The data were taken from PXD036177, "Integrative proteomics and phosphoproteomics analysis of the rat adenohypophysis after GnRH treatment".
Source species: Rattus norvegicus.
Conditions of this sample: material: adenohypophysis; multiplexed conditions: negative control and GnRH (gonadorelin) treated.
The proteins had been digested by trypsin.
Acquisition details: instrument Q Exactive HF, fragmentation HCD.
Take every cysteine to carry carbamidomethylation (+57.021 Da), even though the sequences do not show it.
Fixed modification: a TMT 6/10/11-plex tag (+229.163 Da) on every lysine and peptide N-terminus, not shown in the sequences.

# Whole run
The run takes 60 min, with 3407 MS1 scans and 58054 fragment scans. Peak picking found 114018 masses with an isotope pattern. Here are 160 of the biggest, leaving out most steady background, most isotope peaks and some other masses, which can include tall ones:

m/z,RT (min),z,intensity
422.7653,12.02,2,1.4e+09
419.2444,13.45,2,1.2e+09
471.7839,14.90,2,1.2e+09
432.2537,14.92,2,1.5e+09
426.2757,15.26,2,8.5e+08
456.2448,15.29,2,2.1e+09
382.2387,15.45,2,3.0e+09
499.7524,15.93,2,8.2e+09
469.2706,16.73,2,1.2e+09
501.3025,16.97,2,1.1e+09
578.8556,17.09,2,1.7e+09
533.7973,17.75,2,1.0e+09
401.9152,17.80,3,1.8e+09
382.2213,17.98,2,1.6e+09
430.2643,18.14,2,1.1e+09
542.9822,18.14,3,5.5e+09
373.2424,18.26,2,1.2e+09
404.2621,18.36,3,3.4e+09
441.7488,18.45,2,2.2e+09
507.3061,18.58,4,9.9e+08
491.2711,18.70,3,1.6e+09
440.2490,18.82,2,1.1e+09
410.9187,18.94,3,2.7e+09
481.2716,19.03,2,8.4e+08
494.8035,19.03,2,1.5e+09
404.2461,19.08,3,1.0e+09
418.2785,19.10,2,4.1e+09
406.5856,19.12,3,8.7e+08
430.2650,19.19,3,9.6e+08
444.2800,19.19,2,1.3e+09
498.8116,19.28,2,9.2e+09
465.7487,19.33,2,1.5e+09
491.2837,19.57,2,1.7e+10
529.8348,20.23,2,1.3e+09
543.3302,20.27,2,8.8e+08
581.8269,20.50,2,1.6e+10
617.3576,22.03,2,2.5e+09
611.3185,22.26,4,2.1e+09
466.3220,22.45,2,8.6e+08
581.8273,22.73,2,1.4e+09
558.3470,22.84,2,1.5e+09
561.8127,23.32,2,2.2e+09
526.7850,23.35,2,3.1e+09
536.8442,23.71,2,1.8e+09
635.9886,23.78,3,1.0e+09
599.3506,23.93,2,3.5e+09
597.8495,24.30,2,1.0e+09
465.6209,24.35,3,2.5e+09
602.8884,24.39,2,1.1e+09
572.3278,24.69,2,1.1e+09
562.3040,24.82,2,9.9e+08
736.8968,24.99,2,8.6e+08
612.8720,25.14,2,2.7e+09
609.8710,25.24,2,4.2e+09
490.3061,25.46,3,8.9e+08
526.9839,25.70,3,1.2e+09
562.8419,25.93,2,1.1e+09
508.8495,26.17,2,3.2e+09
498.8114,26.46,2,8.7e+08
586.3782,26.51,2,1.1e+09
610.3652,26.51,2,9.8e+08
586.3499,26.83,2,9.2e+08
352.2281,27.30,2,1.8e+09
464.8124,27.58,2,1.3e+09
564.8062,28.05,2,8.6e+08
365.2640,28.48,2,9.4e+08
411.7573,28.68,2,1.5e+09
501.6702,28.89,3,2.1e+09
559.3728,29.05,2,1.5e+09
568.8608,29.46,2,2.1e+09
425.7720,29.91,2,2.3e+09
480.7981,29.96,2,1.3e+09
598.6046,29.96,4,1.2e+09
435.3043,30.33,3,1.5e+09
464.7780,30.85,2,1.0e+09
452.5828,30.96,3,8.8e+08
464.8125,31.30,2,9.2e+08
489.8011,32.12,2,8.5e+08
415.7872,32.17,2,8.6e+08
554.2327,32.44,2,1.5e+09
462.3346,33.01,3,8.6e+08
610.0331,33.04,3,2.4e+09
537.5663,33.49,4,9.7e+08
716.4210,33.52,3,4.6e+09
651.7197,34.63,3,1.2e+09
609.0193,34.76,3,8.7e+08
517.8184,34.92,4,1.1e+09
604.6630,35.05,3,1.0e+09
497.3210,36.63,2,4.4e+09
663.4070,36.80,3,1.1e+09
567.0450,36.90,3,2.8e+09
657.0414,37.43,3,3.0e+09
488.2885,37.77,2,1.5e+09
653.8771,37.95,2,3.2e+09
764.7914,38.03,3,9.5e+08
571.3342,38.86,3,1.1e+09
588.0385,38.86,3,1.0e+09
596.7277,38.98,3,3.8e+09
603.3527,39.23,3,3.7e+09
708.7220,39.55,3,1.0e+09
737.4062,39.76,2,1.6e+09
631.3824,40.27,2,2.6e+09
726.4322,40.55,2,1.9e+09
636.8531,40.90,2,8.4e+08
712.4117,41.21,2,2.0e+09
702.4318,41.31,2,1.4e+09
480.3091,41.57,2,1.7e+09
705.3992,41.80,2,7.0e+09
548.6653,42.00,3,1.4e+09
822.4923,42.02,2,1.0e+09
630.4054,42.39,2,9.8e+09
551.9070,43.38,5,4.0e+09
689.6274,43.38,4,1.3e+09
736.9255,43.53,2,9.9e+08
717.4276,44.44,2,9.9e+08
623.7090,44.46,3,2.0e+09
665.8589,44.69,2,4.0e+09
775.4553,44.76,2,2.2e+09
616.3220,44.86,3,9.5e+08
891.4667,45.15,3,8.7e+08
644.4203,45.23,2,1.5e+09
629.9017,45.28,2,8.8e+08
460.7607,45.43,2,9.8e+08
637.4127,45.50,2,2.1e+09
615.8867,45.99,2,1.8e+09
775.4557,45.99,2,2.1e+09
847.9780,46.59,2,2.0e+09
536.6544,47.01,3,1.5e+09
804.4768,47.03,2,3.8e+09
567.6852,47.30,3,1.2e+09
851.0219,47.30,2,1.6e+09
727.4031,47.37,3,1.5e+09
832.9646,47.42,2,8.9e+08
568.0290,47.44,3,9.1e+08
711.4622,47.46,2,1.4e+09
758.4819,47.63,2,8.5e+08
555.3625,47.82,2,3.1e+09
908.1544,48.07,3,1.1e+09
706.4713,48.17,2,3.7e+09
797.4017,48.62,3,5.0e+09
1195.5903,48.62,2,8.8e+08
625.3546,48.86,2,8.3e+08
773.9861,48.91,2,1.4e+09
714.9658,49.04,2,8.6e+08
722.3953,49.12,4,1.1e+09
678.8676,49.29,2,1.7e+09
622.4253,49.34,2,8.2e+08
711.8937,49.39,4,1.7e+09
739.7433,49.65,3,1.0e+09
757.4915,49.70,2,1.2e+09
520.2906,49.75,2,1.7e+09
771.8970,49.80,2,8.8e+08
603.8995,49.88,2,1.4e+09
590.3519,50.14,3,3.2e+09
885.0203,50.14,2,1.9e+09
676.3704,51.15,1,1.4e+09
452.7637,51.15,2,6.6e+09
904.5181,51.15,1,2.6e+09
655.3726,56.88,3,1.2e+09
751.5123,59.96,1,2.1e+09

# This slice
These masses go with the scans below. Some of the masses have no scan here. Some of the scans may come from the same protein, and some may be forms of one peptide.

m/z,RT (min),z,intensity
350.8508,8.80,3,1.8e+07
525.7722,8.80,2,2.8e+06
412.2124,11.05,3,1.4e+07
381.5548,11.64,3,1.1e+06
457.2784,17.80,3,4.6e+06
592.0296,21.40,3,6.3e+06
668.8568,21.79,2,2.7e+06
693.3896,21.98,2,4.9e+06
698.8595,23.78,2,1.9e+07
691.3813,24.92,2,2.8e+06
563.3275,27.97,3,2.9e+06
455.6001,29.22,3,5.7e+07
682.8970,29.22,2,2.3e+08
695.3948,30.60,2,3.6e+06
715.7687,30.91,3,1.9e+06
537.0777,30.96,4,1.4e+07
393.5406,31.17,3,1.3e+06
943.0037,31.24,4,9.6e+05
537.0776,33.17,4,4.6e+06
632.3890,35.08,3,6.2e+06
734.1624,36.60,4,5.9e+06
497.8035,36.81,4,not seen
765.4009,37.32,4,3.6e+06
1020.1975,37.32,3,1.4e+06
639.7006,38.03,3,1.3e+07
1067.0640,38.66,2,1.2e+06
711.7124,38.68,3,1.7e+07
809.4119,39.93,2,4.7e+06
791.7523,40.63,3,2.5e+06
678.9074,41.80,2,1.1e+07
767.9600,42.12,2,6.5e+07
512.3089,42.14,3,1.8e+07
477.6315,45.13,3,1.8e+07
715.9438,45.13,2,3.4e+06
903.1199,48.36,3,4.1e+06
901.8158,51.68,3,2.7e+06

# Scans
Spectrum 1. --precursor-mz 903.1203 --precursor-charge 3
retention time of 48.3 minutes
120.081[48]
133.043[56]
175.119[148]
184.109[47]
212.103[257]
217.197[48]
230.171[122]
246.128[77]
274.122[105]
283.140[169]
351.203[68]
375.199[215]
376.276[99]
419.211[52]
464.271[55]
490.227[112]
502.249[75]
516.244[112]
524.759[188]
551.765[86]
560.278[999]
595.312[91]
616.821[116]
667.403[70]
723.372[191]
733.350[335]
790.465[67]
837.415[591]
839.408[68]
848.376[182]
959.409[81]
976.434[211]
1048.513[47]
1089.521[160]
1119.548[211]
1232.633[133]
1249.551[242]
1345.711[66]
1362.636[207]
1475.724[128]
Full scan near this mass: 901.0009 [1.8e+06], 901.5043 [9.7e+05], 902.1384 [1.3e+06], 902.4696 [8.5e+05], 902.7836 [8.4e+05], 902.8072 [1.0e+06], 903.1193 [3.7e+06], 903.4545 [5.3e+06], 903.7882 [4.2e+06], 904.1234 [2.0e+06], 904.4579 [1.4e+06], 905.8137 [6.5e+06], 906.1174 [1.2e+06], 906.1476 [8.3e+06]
Assignment: AYMQNPNAIILCIQDGSVDAER - 99%
Protein: Dynamin-like GTPase OPA1, mitochondrial (Opa1, Q2TA68)
Ion assignments:
133.043  imm. C(cam)
175.119  y1
184.109  internal NP-CO
212.103  internal NP
230.171  tag ion
246.128  internal LC-CO
274.122  internal LC
283.140  internal PNA
375.199  y3
464.271  b2
490.227  y4
595.312  b3
723.372  b4
733.350  y7
837.415  b5
848.376  y8
959.409  y9-NH3
976.434  y9
1048.513  b7
1089.521  y10
1119.548  b8
1232.633  b9
1249.551  y11
1345.711  b10
1362.636  y12
1475.724  y13

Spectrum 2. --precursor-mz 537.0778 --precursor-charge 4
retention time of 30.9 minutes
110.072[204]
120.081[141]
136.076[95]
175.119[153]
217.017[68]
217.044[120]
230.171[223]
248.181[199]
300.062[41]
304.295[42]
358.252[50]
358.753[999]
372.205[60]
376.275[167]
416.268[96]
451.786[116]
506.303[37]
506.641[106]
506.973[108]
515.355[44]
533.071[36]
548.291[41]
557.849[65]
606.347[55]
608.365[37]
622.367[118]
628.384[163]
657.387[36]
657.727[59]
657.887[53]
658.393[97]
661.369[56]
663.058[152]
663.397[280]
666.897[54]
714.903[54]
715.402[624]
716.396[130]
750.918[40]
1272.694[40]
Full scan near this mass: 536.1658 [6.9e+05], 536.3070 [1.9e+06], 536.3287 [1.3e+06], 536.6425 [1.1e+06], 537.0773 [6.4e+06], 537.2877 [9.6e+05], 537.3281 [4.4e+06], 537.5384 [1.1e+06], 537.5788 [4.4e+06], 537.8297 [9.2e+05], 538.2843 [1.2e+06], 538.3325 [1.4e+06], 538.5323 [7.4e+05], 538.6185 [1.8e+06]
Assignment: GILDKEEAN(+0.98)AIKR - 99%
Protein: Secretogranin-3 (Scg3, P47868)
Ion assignments:
175.119  y1
230.171  tag ion
358.753  y4++
416.268  y5++
451.786  y6++
506.641  y9+++
506.973  y9+++ M+1
515.355  y2-NH3
557.849  b6++
622.367  b7++
628.384  b4
657.727  b12+++
657.887  b8++
715.402  b9++
750.918  b10++

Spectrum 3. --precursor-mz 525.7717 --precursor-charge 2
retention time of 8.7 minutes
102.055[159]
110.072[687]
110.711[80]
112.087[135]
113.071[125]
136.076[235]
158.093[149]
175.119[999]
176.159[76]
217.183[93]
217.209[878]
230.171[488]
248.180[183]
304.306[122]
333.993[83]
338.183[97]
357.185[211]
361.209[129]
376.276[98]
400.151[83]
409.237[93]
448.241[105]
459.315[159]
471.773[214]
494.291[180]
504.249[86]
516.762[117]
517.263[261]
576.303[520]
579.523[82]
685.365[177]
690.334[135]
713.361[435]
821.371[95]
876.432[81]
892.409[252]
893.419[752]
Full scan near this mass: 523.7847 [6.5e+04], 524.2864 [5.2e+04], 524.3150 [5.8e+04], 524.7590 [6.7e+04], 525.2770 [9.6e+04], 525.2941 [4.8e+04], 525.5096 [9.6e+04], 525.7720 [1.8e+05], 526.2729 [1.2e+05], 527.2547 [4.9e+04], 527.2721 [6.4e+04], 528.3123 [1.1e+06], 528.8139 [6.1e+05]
Assignment: MSAGNWR - 95%
Protein: Similar to tumor necrosis factor receptor superfamily, member 18, isoform CRA_c (LOC500598, A6IUV4)
Ion assignments:
112.087  imm. R-NH3
158.093  y1-NH3
175.119  y1
230.171  tag ion
361.209  b1
448.241  b2
516.762  precursor-H2O++
517.263  precursor-NH3++
576.303  b4
690.334  b5
876.432  b6

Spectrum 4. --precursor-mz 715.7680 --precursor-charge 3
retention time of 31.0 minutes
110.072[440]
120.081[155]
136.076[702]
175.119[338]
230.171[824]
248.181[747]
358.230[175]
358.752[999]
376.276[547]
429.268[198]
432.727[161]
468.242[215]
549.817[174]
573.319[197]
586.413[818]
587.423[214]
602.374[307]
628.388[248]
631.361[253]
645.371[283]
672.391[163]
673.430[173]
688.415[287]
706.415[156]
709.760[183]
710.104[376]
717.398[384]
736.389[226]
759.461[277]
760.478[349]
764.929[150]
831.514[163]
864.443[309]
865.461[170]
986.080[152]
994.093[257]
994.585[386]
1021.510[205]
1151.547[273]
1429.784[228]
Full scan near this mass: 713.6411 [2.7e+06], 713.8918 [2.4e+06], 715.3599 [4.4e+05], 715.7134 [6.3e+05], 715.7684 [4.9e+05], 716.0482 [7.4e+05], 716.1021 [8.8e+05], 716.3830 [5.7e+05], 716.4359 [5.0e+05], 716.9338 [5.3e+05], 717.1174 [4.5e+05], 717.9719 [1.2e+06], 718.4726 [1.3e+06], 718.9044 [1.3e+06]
Assignment: GILDKEEAN(+0.98)AIKR - 30%; something unlisted - 70%
Protein: Secretogranin-3 (Scg3, P47868), if the peptide is right
Ion assignments:
175.119  y1
230.171  tag ion
358.752  y4++
628.388  b4
709.760  precursor-H2O+++
710.104  precursor-NH3+++
759.461  y9++
831.514  y5
986.080  b12++
1429.784  b9

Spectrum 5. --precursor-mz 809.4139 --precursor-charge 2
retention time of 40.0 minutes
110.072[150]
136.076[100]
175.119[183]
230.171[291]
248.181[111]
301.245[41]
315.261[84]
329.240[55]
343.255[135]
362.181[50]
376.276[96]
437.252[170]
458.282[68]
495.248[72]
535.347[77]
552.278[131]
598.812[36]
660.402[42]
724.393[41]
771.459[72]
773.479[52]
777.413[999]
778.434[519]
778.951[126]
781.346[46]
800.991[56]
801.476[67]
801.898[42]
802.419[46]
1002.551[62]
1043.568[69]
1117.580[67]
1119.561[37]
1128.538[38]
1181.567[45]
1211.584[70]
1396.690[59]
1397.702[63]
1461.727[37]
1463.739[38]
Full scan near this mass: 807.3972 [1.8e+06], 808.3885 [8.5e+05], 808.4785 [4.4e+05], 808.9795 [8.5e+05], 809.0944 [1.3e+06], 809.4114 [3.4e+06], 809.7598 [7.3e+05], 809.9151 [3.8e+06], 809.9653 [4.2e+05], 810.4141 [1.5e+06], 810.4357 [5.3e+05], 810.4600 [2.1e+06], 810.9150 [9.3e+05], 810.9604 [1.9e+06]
Assignment: LM(+15.99)YAIGGDDYVR - 99%
Protein: Prenylcysteine oxidase 1 (Pcyox1, Q99ML5)
Ion assignments:
136.076  imm. Y
175.119  y1
230.171  tag ion
315.261  a1
343.255  b1
437.252  y3
552.278  y4
724.393  b4
773.479  b5-CH4SO
777.413  precursor-CH4SO++
781.346  y7
1002.551  b8-CH4SO
1117.580  b9-CH4SO
1128.538  y10
1181.567  b9

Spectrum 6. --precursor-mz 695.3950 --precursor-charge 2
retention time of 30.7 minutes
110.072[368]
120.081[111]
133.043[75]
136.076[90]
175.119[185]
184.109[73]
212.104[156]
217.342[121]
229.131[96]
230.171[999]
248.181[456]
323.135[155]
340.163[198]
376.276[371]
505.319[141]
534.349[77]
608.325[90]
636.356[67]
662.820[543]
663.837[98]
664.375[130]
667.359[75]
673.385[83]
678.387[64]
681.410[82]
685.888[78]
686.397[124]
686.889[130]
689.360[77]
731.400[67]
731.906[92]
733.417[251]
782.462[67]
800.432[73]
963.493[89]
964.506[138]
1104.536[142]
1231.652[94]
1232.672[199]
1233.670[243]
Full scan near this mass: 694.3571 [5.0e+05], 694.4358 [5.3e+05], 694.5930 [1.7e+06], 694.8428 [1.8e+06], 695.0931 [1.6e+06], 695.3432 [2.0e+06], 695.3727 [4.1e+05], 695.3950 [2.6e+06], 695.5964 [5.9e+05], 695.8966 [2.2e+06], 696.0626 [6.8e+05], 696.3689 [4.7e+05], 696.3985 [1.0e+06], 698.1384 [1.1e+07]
Assignment: TNYTFGTK - 70%; something unlisted - 30%
Protein: Cleavage and polyadenylation specificity factor subunit 5 (Nudt21, Q4KM65), if the peptide is right
Ion assignments:
120.081  imm. F
136.076  imm. Y
230.171  tag ion
376.276  y1
534.349  y3
608.325  b3
681.410  y4
782.462  y5

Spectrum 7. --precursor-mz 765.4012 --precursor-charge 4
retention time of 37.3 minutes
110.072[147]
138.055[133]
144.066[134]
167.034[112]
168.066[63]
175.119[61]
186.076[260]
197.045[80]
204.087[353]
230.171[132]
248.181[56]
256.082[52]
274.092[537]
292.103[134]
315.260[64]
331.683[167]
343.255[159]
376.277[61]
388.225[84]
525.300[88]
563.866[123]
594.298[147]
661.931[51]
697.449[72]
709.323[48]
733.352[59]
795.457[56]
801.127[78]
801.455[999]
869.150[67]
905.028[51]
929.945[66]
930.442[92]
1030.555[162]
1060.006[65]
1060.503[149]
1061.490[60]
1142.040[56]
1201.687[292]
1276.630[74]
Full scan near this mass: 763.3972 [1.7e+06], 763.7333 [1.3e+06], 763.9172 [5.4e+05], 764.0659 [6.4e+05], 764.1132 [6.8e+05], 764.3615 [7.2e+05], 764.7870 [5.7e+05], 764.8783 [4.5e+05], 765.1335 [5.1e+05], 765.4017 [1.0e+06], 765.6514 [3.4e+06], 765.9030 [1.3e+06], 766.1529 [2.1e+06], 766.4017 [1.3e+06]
Assignment: IPEKVTPVAATQDGFTNR and O-linked sugar of composition HexNAc1Hex1NeuAc1 (+656.228 Da), position not fixed by the fragments - 90%
Protein: Secretogranin-3 (Scg3, P47868)
Ion assignments:
138.055  ox HexNAc fragment
144.066  ox HexNAc fragment
168.066  ox HexNAc-2H2O
175.119  y1
186.076  ox HexNAc-H2O
204.087  ox HexNAc
230.171  tag ion
274.092  ox NeuAc-H2O
292.103  ox NeuAc
315.260  a1
343.255  b1
563.866  b6++
594.298  y5
661.931  b8++
697.449  b9++
709.323  y6
801.455  Y0+++
869.150  Y1+++
905.028  b13++
1030.555  y17++
1201.687  Y0++
1276.630  y12

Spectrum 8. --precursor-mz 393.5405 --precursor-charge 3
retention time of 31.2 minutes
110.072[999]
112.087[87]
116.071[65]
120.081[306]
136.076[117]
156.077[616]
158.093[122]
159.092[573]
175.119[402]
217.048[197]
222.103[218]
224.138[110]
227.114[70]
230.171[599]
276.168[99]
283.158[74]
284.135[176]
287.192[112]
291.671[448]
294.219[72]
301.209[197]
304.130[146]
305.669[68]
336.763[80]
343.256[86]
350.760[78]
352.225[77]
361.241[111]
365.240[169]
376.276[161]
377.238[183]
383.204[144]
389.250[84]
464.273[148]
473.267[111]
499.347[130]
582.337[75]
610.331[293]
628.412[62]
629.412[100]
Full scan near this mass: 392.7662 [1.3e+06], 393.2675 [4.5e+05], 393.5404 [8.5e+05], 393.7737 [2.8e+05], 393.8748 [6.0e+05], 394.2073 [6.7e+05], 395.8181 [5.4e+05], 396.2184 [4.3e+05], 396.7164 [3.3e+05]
Assignment: GWHWVGAH - 99%
Protein: Peptidoglycan recognition protein 2 (Pglyrp2, M0R485)
Ion assignments:
110.072  imm. H
156.077  y1
159.092  imm. W
227.114  y2
230.171  tag ion
284.135  y3
287.192  b1
305.669  b3++
383.204  y4
473.267  b2
582.337  a3
610.331  b3

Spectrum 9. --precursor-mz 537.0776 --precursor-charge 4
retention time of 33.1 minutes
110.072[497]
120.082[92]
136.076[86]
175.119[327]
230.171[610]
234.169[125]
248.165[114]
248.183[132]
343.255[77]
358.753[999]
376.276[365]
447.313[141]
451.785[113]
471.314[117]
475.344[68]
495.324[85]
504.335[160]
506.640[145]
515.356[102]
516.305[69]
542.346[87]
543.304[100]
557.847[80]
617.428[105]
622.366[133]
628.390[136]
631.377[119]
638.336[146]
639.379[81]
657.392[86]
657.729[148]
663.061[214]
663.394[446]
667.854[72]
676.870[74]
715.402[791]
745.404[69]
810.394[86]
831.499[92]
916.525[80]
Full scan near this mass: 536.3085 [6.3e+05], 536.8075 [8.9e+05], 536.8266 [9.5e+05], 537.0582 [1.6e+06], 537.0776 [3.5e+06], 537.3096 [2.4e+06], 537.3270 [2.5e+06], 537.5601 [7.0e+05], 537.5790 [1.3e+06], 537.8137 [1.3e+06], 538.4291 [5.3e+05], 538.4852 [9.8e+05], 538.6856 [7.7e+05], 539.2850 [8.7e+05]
Assignment: GILDKEEAN(+0.98)AIKR - 50%; something unlisted - 50%
Protein: Secretogranin-3 (Scg3, P47868), if the peptide is right
Ion assignments:
175.119  y1
230.171  tag ion
358.753  y4++
451.785  y6++
506.640  y9+++
516.305  y7++
557.847  b6++
622.366  b7++
628.390  b4
657.729  b12+++
715.402  b9++

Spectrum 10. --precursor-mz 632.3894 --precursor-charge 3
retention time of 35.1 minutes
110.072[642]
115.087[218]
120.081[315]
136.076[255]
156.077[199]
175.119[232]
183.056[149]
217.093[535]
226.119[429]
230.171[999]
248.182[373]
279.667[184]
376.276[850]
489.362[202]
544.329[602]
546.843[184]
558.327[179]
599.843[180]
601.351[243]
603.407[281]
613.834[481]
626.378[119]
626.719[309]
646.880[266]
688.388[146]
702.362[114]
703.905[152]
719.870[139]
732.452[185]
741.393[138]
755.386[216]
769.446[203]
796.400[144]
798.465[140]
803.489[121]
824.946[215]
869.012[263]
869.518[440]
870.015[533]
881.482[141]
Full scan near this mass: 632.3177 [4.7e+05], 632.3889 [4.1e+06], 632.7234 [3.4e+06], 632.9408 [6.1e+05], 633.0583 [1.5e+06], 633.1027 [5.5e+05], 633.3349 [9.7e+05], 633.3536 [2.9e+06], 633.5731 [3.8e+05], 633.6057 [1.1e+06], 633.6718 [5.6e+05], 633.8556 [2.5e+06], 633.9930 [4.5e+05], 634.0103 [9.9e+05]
Assignment: APRPTIINAENLK - 90%
Protein: Proline-rich coiled-coil 2B (Prrc2b, D3ZZ51)
Ion assignments:
230.171  tag ion
376.276  y1
489.362  y2
546.843  b8++
603.407  y3
626.378  precursor-H2O+++
626.719  precursor-NH3+++
646.880  b10++
703.905  b11++
732.452  y4
803.489  y5

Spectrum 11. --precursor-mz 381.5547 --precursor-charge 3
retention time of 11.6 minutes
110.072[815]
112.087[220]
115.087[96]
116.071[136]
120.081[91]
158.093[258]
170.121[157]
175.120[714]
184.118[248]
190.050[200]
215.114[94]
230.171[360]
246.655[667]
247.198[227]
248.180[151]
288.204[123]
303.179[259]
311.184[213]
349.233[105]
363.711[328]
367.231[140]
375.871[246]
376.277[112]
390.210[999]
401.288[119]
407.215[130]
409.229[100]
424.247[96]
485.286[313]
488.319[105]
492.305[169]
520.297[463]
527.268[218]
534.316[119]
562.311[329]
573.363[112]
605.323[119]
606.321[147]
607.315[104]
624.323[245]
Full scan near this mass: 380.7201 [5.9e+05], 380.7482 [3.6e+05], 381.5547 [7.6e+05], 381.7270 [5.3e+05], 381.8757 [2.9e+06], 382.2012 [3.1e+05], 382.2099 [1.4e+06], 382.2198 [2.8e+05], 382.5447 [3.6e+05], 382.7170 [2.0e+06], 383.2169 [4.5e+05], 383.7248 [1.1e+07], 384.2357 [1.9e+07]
Assignment: HGSGSSILR - 99%
Protein: Cordon-bleu WH2 repeat protein (Cobl, A0A0G2K2Q1)
Ion assignments:
110.072  imm. H
112.087  imm. R-NH3
158.093  y1-NH3
175.120  y1
184.118  b1++
230.171  tag ion
288.204  y2
367.231  b1
401.288  y3
424.247  b2
488.319  y4

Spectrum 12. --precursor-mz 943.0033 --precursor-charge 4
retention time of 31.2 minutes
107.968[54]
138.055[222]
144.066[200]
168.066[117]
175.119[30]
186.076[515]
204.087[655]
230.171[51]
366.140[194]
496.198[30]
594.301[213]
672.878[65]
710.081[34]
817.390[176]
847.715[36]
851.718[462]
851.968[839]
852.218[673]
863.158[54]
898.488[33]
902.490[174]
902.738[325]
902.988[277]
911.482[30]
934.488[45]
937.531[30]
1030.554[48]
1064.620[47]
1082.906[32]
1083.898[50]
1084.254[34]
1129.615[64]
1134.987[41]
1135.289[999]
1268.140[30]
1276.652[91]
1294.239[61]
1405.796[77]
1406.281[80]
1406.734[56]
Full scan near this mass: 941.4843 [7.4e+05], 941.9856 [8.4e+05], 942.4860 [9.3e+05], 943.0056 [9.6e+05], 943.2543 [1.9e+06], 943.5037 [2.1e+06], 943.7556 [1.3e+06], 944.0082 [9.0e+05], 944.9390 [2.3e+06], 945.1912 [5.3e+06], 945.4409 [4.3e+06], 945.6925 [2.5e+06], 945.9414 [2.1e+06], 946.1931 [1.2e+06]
Assignment: unidentified

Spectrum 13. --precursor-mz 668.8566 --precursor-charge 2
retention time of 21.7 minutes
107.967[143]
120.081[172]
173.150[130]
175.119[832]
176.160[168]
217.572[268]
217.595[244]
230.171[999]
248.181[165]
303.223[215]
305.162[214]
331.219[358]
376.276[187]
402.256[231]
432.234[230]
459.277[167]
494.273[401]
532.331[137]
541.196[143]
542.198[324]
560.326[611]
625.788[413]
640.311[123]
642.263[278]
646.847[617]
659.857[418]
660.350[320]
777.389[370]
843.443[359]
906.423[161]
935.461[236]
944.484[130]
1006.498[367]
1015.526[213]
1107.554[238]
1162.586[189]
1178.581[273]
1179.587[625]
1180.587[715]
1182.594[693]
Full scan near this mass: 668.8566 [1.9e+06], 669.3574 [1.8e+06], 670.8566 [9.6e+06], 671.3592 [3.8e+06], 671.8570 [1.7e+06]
Assignment: TAGTPGETAFR - 99%
Protein: Dynamin-like GTPase OPA1, mitochondrial (Opa1, Q2TA68)
Ion assignments:
120.081  imm. F
175.119  y1
230.171  tag ion
303.223  a1
305.162  y2-NH3
331.219  b1
402.256  b2
459.277  b3
494.273  y4
532.331  a4
560.326  b4
659.857  precursor-H2O++
660.350  precursor-NH3++
777.389  y7
843.443  b7
935.461  y9
944.484  b8
1006.498  y10
1015.526  b9
1162.586  b10

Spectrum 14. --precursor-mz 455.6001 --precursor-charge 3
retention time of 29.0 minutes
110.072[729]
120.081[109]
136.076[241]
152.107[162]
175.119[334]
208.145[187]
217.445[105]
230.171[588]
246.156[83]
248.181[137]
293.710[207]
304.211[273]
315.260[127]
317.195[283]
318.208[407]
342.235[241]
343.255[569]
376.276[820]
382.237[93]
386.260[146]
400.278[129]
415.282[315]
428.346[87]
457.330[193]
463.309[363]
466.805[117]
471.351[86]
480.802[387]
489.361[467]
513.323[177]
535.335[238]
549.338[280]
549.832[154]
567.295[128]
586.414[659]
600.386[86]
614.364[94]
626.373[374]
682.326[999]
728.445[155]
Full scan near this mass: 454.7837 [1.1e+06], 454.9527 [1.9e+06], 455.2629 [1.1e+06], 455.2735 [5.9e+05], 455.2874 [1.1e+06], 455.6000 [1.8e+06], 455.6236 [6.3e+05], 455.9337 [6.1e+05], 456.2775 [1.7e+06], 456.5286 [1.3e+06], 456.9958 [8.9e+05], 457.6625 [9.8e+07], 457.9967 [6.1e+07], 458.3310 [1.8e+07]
Assignment: SYSDPPLK - 99%
Protein: Heterogeneous nuclear ribonucleoprotein F (Hnrnpf, Q794E4)
Ion assignments:
136.076  imm. Y
230.171  tag ion
293.710  y3++
342.235  y4++
376.276  y1
471.351  y2-H2O
489.361  y2
567.295  b3
586.414  y3
682.326  b4

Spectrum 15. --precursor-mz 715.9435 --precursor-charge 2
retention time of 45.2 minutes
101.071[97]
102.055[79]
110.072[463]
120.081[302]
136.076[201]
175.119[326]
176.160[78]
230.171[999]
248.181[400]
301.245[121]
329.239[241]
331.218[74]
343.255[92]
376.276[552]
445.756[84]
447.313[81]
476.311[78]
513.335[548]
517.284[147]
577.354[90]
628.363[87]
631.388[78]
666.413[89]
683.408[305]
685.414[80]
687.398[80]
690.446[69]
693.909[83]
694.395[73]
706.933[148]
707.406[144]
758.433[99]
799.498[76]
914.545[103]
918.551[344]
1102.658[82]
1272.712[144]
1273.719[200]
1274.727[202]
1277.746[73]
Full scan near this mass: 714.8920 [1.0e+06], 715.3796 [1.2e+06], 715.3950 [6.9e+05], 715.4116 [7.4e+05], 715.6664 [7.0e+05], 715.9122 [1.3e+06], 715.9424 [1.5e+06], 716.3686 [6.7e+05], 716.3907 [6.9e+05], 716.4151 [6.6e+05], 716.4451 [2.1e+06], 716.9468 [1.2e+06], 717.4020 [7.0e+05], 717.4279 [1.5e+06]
Assignment: VFTLLDHK - 99%
Protein: Peptidoglycan recognition protein 2 (Pglyrp2, M0R485)
Ion assignments:
110.072  imm. H
120.081  imm. F
230.171  tag ion
301.245  a1
329.239  b1
376.276  y1
476.311  b2
513.335  y2
577.354  b3
628.363  y3
690.446  b4
706.933  precursor-H2O++
918.551  b6
1102.658  y7

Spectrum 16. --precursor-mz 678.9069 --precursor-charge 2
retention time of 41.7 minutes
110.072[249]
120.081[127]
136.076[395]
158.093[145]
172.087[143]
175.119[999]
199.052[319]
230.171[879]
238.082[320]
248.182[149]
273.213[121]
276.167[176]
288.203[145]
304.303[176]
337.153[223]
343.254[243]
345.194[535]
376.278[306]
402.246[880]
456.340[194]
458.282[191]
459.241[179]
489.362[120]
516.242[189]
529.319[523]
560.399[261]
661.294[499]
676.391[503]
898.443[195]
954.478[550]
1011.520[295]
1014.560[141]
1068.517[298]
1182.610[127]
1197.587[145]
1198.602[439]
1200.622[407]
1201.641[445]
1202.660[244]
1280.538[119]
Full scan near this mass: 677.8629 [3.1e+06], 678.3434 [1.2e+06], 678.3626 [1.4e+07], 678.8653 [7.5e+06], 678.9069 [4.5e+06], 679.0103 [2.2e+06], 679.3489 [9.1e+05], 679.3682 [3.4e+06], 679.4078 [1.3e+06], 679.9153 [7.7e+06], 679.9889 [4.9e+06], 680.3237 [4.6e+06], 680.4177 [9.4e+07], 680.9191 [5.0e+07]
Assignment: LLLGQEEGLR - 90%
Protein: Cingulin (Cgn, A0ABK0LBY8)
Ion assignments:
158.093  y1-NH3
175.119  y1
230.171  tag ion
288.203  y2
343.254  b1
456.340  b2
1014.560  y9

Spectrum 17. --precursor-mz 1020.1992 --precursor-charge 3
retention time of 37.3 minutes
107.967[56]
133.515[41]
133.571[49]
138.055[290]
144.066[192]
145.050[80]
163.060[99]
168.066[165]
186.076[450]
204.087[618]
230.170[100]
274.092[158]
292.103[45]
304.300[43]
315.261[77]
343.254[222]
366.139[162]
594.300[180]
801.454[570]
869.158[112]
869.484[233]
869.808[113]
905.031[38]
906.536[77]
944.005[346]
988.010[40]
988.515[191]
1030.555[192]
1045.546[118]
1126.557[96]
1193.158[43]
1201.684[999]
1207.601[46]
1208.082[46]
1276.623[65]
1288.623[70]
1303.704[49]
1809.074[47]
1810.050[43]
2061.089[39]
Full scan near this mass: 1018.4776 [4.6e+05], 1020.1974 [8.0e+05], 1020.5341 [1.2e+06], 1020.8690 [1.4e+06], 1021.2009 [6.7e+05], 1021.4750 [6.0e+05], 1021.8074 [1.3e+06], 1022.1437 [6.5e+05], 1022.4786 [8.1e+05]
Assignment: no reliable match

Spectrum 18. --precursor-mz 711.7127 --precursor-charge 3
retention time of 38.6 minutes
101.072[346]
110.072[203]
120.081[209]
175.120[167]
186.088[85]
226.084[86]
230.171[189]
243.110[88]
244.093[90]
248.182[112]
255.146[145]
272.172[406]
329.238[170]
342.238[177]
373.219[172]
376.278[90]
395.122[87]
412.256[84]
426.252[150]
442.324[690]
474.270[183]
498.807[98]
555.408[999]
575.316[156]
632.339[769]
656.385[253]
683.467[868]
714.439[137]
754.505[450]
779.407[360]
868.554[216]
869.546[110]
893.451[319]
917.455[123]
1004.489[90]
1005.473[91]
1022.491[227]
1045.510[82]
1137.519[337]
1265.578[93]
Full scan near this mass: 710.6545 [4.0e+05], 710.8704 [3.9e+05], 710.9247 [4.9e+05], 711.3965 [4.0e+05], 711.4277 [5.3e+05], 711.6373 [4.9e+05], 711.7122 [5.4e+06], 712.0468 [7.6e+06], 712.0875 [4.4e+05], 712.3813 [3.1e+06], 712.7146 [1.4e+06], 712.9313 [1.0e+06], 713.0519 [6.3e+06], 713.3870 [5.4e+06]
Assignment: VLIQANQDENFGTTTPR - 99%
Protein: Nuclear pore complex protein Nup107 (Nup107, P52590)
Ion assignments:
101.072  imm. Q
120.081  imm. F
175.120  y1
186.088  internal AN
230.171  tag ion
243.110  internal NQ
244.093  internal QD
255.146  y2-NH3
272.172  y2
329.238  b1
373.219  y3
442.324  b2
474.270  y4
555.408  b3
575.316  y5
632.339  y6
683.467  b4
754.505  b5
779.407  y7
868.554  b6
893.451  y8
1004.489  y9-H2O
1005.473  y9-NH3
1022.491  y9
1137.519  y10
1265.578  y11

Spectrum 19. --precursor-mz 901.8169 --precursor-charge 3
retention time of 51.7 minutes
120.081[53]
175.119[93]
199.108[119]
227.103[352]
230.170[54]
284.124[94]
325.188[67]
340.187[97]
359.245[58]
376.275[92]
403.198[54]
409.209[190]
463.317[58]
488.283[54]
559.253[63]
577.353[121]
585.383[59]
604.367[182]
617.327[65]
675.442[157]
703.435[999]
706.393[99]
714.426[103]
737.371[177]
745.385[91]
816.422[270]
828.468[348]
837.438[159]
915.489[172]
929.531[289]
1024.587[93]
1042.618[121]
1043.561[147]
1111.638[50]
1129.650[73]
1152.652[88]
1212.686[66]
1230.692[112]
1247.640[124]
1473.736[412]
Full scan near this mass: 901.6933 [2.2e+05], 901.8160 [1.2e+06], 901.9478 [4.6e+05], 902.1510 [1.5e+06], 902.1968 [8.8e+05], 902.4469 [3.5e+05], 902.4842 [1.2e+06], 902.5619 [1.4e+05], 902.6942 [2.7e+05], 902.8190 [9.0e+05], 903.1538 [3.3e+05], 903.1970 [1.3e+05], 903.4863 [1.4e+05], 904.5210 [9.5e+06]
Assignment: GLFGVPELSTPEGFQVAQEEALR - 99%
Protein: Mitochondrial intermediate peptidase (Mipep, Q01992)
Ion assignments:
120.081  imm. F
175.119  y1
199.108  internal TP
227.103  internal PE
230.170  tag ion
284.124  internal PEG
340.187  internal PEL
359.245  y3
488.283  y4
559.253  internal PEGFQ
604.367  b4
617.327  y5
675.442  a5
703.435  b5
737.371  y13++
745.385  y6
816.422  y7
915.489  y8
929.531  b7
1042.618  b8
1111.638  b9-H2O
1129.650  b9
1212.686  b10-H2O
1230.692  b10
1247.640  y11
1473.736  y13
Further peaks fit a co-eluting peptide: ELLENPVQPINDM(+15.99)SYFGCLDSVMENSK (4+), giving y1 376.275, y3 577.353, b3 585.383, y4 706.393, b4 714.426, b5 828.468, y5 837.438, b7 1024.587, b8 1152.652

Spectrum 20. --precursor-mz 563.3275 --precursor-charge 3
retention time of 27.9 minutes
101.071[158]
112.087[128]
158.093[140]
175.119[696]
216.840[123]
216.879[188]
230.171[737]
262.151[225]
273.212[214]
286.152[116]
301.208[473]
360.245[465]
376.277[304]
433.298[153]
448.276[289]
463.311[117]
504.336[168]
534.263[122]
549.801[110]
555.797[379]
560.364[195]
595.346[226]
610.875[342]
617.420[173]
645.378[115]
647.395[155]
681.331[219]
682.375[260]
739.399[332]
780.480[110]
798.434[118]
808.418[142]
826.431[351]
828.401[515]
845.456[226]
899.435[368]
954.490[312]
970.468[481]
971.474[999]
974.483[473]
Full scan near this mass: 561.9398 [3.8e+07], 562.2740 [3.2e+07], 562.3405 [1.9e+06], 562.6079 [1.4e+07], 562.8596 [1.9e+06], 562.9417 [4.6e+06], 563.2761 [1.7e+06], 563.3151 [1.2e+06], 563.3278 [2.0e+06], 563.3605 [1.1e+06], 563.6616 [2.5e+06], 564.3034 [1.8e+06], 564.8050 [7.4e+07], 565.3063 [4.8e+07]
Assignment: QSSLAEPVSPSK - 90%
Protein: A-kinase anchor protein 10, mitochondrial (Akap10, A0A8I6ABZ8)
Ion assignments:
101.071  imm. Q
230.171  tag ion
376.277  y1
463.311  y2
560.364  y3
645.378  b4
647.395  y4
845.456  b6

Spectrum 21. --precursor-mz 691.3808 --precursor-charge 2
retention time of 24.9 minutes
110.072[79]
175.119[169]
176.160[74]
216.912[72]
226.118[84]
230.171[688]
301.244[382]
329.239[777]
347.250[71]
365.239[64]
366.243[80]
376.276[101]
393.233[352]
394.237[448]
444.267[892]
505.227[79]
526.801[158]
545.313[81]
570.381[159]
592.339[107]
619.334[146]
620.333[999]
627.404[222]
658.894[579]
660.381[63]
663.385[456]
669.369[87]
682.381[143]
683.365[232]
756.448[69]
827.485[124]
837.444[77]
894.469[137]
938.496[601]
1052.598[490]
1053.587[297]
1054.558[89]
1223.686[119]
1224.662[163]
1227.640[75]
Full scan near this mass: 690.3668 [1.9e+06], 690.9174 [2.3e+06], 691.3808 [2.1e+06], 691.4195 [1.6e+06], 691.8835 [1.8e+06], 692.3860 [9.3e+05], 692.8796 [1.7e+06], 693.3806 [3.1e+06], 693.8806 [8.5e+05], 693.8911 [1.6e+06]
Assignment: VDTPTTTVYR - 90%
Protein: threonine--tRNA ligase (Tars3, A0A8I6AAW1)
Ion assignments:
175.119  y1
230.171  tag ion
301.244  a1
329.239  b1
444.267  b2
545.313  b3
682.381  precursor-H2O++
837.444  y7
938.496  y8

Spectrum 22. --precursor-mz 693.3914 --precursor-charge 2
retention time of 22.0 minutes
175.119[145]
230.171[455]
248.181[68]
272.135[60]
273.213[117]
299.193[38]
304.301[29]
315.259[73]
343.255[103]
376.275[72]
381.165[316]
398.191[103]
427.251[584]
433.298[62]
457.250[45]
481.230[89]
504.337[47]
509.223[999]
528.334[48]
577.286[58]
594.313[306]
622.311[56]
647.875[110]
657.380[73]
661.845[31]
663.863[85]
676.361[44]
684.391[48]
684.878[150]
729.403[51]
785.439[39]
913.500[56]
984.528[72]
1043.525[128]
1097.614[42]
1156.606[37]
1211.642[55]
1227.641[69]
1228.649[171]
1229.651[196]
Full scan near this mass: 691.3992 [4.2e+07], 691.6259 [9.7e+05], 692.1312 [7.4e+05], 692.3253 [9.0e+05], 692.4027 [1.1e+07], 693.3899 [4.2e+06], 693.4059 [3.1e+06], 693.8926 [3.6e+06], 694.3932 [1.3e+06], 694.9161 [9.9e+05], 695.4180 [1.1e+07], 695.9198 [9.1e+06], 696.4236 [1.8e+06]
Assignment: LGQEQQALNR - 99%
Protein: Cingulin (Cgn, A0ABK0LBY8)
Ion assignments:
175.119  y1
230.171  tag ion
272.135  y2-NH3
315.259  a1
343.255  b1
528.334  b3
657.380  b4
684.391  precursor-H2O++
684.878  precursor-NH3++
729.403  y6
785.439  b5
913.500  b6
984.528  b7
1043.525  y9
1097.614  b8
1211.642  b9

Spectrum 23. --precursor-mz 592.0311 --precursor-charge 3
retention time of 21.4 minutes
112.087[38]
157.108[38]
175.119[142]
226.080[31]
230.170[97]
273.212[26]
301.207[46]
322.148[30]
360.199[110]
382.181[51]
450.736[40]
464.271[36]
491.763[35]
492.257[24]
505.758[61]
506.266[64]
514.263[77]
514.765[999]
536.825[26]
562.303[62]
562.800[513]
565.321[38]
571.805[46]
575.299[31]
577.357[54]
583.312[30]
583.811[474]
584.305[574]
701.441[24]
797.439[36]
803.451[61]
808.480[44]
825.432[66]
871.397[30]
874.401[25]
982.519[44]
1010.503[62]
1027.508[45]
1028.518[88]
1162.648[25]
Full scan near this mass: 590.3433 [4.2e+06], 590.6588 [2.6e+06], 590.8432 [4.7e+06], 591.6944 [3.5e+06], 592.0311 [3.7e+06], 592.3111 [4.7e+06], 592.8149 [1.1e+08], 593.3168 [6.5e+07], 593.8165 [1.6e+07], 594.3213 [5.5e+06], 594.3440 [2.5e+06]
Assignment: unidentified

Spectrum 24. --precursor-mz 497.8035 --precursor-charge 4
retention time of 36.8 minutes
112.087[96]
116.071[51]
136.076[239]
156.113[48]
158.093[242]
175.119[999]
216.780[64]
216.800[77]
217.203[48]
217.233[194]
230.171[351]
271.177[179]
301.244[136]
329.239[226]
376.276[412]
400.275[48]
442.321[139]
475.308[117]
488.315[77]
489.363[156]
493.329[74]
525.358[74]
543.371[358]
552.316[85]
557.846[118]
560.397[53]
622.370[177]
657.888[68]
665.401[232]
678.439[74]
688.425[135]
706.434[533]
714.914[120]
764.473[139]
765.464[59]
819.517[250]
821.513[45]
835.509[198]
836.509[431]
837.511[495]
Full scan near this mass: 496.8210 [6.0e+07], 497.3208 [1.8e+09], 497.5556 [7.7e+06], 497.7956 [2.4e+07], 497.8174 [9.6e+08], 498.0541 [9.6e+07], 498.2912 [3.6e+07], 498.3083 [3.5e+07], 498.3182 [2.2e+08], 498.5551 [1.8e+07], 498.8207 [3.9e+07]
Against scan 2, this peptide measures about 157.10 Da lighter. Recurring here: that scan's b6++, b7++ and b8++.
Assignment: GILDKEEANAIK - 90%
Protein: Secretogranin-3 (Scg3, P47868)
Ion assignments:
230.171  tag ion
376.276  y1
400.275  b2
489.363  y2
493.329  b5++
543.371  y3-NH3
557.846  b6++
560.397  y3
622.370  b7++
657.888  b8++
714.914  b9++

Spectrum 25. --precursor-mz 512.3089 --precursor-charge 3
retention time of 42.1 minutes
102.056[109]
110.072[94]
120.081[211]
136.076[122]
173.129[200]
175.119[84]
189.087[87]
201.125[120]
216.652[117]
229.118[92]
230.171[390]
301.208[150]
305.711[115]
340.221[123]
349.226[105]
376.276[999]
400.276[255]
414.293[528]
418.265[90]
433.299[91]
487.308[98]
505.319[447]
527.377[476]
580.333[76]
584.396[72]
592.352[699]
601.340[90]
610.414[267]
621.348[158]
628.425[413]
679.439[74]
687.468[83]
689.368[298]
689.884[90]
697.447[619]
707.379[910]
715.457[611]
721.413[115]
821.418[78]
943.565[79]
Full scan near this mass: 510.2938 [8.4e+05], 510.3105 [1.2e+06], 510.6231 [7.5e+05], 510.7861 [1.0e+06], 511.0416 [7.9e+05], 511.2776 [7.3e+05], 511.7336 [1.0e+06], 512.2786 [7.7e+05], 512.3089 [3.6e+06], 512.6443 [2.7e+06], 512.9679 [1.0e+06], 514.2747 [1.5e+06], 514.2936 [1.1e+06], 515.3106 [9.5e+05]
Assignment: ALLTSIDSEK - 99%
Protein: Secretogranin-3 (Scg3, P47868)
Ion assignments:
102.056  imm. E
173.129  internal SI-CO
189.087  internal TS
201.125  internal SI
229.118  internal ID
230.171  tag ion
301.208  b1
376.276  y1
414.293  b2
487.308  y2-H2O
505.319  y2
527.377  b3
592.352  y3
610.414  b4-H2O
628.425  b4
689.368  y4-H2O
697.447  b5-H2O
707.379  y4
715.457  b5
943.565  b7

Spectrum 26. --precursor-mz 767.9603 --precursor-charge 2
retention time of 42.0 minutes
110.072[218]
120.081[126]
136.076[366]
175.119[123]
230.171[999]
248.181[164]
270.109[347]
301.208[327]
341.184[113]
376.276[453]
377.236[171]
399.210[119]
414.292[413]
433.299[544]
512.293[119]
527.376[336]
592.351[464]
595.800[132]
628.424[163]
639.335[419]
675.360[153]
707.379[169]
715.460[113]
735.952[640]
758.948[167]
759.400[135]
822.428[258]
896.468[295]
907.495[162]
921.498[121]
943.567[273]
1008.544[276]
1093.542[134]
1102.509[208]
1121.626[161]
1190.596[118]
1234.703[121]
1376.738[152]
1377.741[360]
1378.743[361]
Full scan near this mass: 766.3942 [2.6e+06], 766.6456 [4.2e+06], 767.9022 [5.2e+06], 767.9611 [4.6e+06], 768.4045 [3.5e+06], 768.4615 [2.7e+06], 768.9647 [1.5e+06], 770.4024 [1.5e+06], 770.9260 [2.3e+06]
The same neutral mass as scan 25, at another charge and at about the same time. Recurring here: scan 25's b2, b3, b4, b5, b7, y1, y3 and y4.
Assignment: ALLTSIDSEK - 99%
Protein: Secretogranin-3 (Scg3, P47868)
Ion assignments:
230.171  tag ion
301.208  b1
376.276  y1
414.292  b2
527.376  b3
592.351  y3
628.424  b4
707.379  y4
715.460  b5
758.948  precursor-H2O++
907.495  y6
943.567  b7
1008.544  y7
1121.626  y8
1234.703  y9

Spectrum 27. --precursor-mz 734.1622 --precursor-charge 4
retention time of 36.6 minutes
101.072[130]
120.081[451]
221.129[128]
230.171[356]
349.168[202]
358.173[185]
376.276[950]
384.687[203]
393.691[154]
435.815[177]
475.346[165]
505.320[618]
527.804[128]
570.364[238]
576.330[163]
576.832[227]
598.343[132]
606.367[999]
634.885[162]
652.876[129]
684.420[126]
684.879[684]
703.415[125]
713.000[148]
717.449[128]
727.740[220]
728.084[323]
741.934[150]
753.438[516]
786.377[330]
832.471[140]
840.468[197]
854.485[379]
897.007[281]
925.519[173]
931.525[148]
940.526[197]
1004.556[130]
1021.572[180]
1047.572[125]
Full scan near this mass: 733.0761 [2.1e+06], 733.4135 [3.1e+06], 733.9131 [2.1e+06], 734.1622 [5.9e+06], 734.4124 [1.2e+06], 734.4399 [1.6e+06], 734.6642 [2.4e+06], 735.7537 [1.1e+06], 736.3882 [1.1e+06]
Assignment: HM(+15.99)NSAPQKPTLLSQATFTEK selected as M+1 - 95%
Protein: Nuclear pore complex protein Nup107 (Nup107, P52590)
Ion assignments:
101.072  imm. Q
120.081  imm. F
230.171  tag ion
349.168  b4-H2O++
358.173  b4++
376.276  y1
384.687  b5-H2O++
393.691  b5++
505.320  y2
598.343  b12+++
606.367  y3
684.420  internal QKPT
684.879  b8++
753.438  y4
786.377  b5
840.468  b11++
854.485  y5
897.007  b12++
925.519  y6
931.525  b13-H2O++
940.526  b13++
1004.556  b14++

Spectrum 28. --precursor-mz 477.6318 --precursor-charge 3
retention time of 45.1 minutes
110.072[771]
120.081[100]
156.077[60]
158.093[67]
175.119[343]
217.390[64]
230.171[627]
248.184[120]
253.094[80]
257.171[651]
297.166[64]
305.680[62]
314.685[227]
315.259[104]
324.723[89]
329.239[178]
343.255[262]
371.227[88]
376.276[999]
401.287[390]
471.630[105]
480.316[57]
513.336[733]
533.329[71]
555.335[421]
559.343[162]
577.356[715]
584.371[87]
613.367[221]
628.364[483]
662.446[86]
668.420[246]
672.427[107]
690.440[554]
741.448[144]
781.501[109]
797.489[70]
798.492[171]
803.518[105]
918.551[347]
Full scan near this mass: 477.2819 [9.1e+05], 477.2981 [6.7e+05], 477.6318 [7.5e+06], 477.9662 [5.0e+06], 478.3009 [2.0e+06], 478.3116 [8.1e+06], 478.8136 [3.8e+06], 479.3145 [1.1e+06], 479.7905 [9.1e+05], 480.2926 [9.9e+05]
The same neutral mass as scan 15, at another charge and at about the same time. Recurring here: that scan's b1, b3, b4, b6, y1, y2 and y3.
Assignment: VFTLLDHK - 99%
Protein: Peptidoglycan recognition protein 2 (Pglyrp2, M0R485)
Ion assignments:
110.072  imm. H
120.081  imm. F
230.171  tag ion
253.094  internal DH
257.171  y2++
305.680  y3-H2O++
314.685  y3++
329.239  b1
371.227  y4++
376.276  y1
471.630  precursor-H2O+++
513.336  y2
559.343  b3-H2O
577.356  b3
628.364  y3
662.446  a4
672.427  b4-H2O
690.440  b4
741.448  y4
803.518  b5
918.551  b6

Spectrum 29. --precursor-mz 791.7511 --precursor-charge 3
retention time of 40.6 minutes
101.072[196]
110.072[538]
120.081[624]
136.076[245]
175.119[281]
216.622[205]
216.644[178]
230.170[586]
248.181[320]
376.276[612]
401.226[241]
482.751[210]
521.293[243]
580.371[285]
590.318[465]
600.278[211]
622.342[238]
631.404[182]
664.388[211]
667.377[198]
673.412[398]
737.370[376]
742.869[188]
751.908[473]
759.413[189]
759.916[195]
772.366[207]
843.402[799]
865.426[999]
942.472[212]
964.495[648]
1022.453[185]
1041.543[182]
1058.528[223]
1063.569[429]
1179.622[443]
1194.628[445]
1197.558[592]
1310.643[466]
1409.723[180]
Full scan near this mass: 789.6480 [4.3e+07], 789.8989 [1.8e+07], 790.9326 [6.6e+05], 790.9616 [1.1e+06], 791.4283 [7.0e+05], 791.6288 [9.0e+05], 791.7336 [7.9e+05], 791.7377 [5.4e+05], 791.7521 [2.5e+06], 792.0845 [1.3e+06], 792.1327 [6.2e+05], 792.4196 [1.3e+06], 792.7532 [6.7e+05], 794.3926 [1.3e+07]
Assignment: TAVTAFSSAEPGTSEQGFK - 60%; something unlisted - 40%
Protein: Proline-rich coiled-coil 2B (Prrc2b, D3ZZ51), if the peptide is right
Ion assignments:
101.072  imm. Q
120.081  imm. F
230.170  tag ion
376.276  y1
580.371  y3
590.318  y9++
673.412  b5
1179.622  y9
1194.628  b10

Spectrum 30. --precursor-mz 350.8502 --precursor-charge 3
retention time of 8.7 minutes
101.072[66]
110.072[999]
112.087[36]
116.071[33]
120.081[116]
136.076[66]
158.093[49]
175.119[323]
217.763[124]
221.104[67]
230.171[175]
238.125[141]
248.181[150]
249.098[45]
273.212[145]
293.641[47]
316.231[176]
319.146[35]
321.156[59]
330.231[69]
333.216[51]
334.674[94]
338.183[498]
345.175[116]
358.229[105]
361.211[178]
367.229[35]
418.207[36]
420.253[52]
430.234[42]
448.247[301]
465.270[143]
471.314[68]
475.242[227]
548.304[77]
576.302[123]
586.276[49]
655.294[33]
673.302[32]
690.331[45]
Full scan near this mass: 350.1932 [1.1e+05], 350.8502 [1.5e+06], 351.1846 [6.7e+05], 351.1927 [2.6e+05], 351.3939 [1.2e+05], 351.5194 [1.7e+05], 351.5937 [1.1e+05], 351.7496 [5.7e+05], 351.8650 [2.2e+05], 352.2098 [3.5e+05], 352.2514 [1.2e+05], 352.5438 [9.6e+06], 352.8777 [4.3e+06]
The same neutral mass as scan 3, at another charge and at about the same time. Shared peaks include scan 3's b1, b2, b4 and y1.
Assignment: MSAGNWR - 98%
Protein: Similar to tumor necrosis factor receptor superfamily, member 18, isoform CRA_c (LOC500598, A6IUV4)
Ion assignments:
112.087  imm. R-NH3
158.093  y1-NH3
175.119  y1
230.171  tag ion
238.125  y3++
293.641  y5-NH3++
333.216  a1
345.175  precursor-NH3+++
361.211  b1
420.253  a2
430.234  b2-H2O
448.247  b2
475.242  y3
548.304  a4
576.302  b4
586.276  y5-NH3
673.302  y6-NH3

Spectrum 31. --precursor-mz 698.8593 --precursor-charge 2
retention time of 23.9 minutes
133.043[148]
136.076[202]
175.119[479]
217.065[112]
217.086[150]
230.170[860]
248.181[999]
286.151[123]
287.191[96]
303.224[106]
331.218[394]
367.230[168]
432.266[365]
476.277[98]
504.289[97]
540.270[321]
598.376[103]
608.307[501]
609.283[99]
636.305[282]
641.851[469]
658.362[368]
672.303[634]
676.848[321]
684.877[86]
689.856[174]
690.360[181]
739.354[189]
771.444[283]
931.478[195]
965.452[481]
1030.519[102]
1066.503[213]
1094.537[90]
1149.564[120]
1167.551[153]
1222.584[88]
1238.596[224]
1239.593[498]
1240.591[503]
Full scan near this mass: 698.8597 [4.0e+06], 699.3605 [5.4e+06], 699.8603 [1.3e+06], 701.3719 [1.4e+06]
Assignment: TTPEICYQR - 99%
Protein: Thymidine kinase 2, mitochondrial (Tk2, A6JXX0)
Ion assignments:
133.043  imm. C(cam)
136.076  imm. Y
175.119  y1
230.170  tag ion
286.151  y2-NH3
303.224  a1
331.218  b1
432.266  b2
658.362  b4
689.856  precursor-H2O++
690.360  precursor-H2O++ M+1
739.354  y5
771.444  b5
931.478  b6
965.452  y7
1066.503  y8
1094.537  b7

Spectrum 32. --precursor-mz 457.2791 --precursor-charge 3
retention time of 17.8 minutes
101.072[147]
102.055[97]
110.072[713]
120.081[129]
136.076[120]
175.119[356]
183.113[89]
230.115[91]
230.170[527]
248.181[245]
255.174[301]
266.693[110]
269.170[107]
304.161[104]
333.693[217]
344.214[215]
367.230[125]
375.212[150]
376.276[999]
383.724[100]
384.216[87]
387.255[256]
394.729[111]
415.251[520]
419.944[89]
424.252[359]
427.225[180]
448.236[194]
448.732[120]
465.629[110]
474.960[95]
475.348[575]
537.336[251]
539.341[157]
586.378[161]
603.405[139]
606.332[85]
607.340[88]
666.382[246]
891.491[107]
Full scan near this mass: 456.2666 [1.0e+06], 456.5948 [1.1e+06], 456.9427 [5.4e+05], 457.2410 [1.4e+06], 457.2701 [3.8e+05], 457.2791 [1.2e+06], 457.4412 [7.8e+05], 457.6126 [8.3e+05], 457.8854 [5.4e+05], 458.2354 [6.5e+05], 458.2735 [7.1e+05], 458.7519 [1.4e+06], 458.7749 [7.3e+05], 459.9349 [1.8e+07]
Assignment: HGLETQVK - 99%
Protein: Cingulin (Cgn, A0ABK0LBY8)
Ion assignments:
101.072  imm. Q
102.055  imm. E
110.072  imm. H
230.115  internal TQ
230.170  tag ion
269.170  b3++
333.693  b4++
344.214  y4-NH3++
367.230  b1
375.212  b5-H2O++
376.276  y1
384.216  b5++
424.252  b2
475.348  y2
537.336  b3
586.378  y3-NH3
603.405  y3
666.382  b4

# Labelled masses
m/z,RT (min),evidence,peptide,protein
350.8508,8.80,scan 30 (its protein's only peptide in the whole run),MSAGNWR,"Similar to tumor necrosis factor receptor superfamily, member 18, isoform CRA_c (A6IUV4) (rests on one peptide)"
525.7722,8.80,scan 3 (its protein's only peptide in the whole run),MSAGNWR,"Similar to tumor necrosis factor receptor superfamily, member 18, isoform CRA_c (A6IUV4) (rests on one peptide)"
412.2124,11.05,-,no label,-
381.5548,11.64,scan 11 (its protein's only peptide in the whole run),HGSGSSILR,Cobl (rests on one peptide)
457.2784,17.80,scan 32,HGLETQVK,Cgn
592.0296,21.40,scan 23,no label,-
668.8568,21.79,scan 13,TAGTPGETAFR,Opa1
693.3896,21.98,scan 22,LGQEQQALNR,Cgn
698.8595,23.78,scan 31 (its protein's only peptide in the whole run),TTPEICYQR,Tk2 (rests on one peptide)
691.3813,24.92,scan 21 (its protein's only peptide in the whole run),VDTPTTTVYR,Tars3 (rests on one peptide)
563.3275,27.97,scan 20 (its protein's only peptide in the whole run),QSSLAEPVSPSK,Akap10 (rests on one peptide)
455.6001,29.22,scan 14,SYSDPPLK,Hnrnpf
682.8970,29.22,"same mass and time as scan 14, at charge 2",SYSDPPLK,Hnrnpf
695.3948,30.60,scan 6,TNYTFGTK (uncertain),"Nudt21, if the peptide is right"
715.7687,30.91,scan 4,GILDKEEAN(+0.98)AIKR (only a guess),"Scg3, if the peptide is right"
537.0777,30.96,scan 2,GILDKEEAN(+0.98)AIKR,Scg3
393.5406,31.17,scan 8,GWHWVGAH,Pglyrp2
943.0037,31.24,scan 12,no label,-
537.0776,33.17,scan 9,GILDKEEAN(+0.98)AIKR (only a guess),"Scg3, if the peptide is right"
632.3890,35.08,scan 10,APRPTIINAENLK,Prrc2b
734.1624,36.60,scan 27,HM(+15.99)NSAPQKPTLLSQATFTEK selected as M+1,Nup107
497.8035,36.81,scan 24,GILDKEEANAIK,Scg3
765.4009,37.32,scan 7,IPEKVTPVAATQDGFTNR with O-linked sugar of composition HexNAc1Hex1NeuAc1 (+656.228 Da); the site is not settled,Scg3
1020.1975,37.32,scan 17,no label,-
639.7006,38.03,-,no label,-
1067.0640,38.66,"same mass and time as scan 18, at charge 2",VLIQANQDENFGTTTPR,Nup107
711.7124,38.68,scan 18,VLIQANQDENFGTTTPR,Nup107
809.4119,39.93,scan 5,LM(+15.99)YAIGGDDYVR,Pcyox1
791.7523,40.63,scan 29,TAVTAFSSAEPGTSEQGFK (uncertain),"Prrc2b, if the peptide is right"
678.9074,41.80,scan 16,LLLGQEEGLR,Cgn
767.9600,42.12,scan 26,ALLTSIDSEK,Scg3
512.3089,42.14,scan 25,ALLTSIDSEK,Scg3
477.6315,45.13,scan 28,VFTLLDHK,Pglyrp2
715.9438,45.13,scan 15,VFTLLDHK,Pglyrp2
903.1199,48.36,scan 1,AYMQNPNAIILCIQDGSVDAER,Opa1
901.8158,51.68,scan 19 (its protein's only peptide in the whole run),GLFGVPELSTPEGFQVAQEEALR,Mipep (rests on one peptide)

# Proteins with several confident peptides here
- Scans 1 and 13: 2 peptides of Dynamin-like GTPase OPA1, mitochondrial (Opa1, Q2TA68). These scans cover residues 184-194 and 424-445 of its 960 residues.
- Scans 2, 7, 24, 25 and 26: 4 peptides of Secretogranin-3 (Scg3, P47868). These scans cover residues 229-246, 285-294 and 454-466 of its 471 residues. Scans 4 and 9 may belong here too.
- Scans 8, 15 and 28: 2 peptides of Peptidoglycan recognition protein 2 (Pglyrp2, M0R485). These scans cover residues 229-236 and 434-441 of its 522 residues.
- Scans 16, 22 and 32: 3 peptides of Cingulin (Cgn, A0ABK0LBY8). These scans cover residues 439-456 and 822-831 of its 1213 residues.
- Scans 18 and 27: 2 peptides of Nuclear pore complex protein Nup107 (Nup107, P52590). These scans cover residues 32-48 and 767-786 of its 926 residues.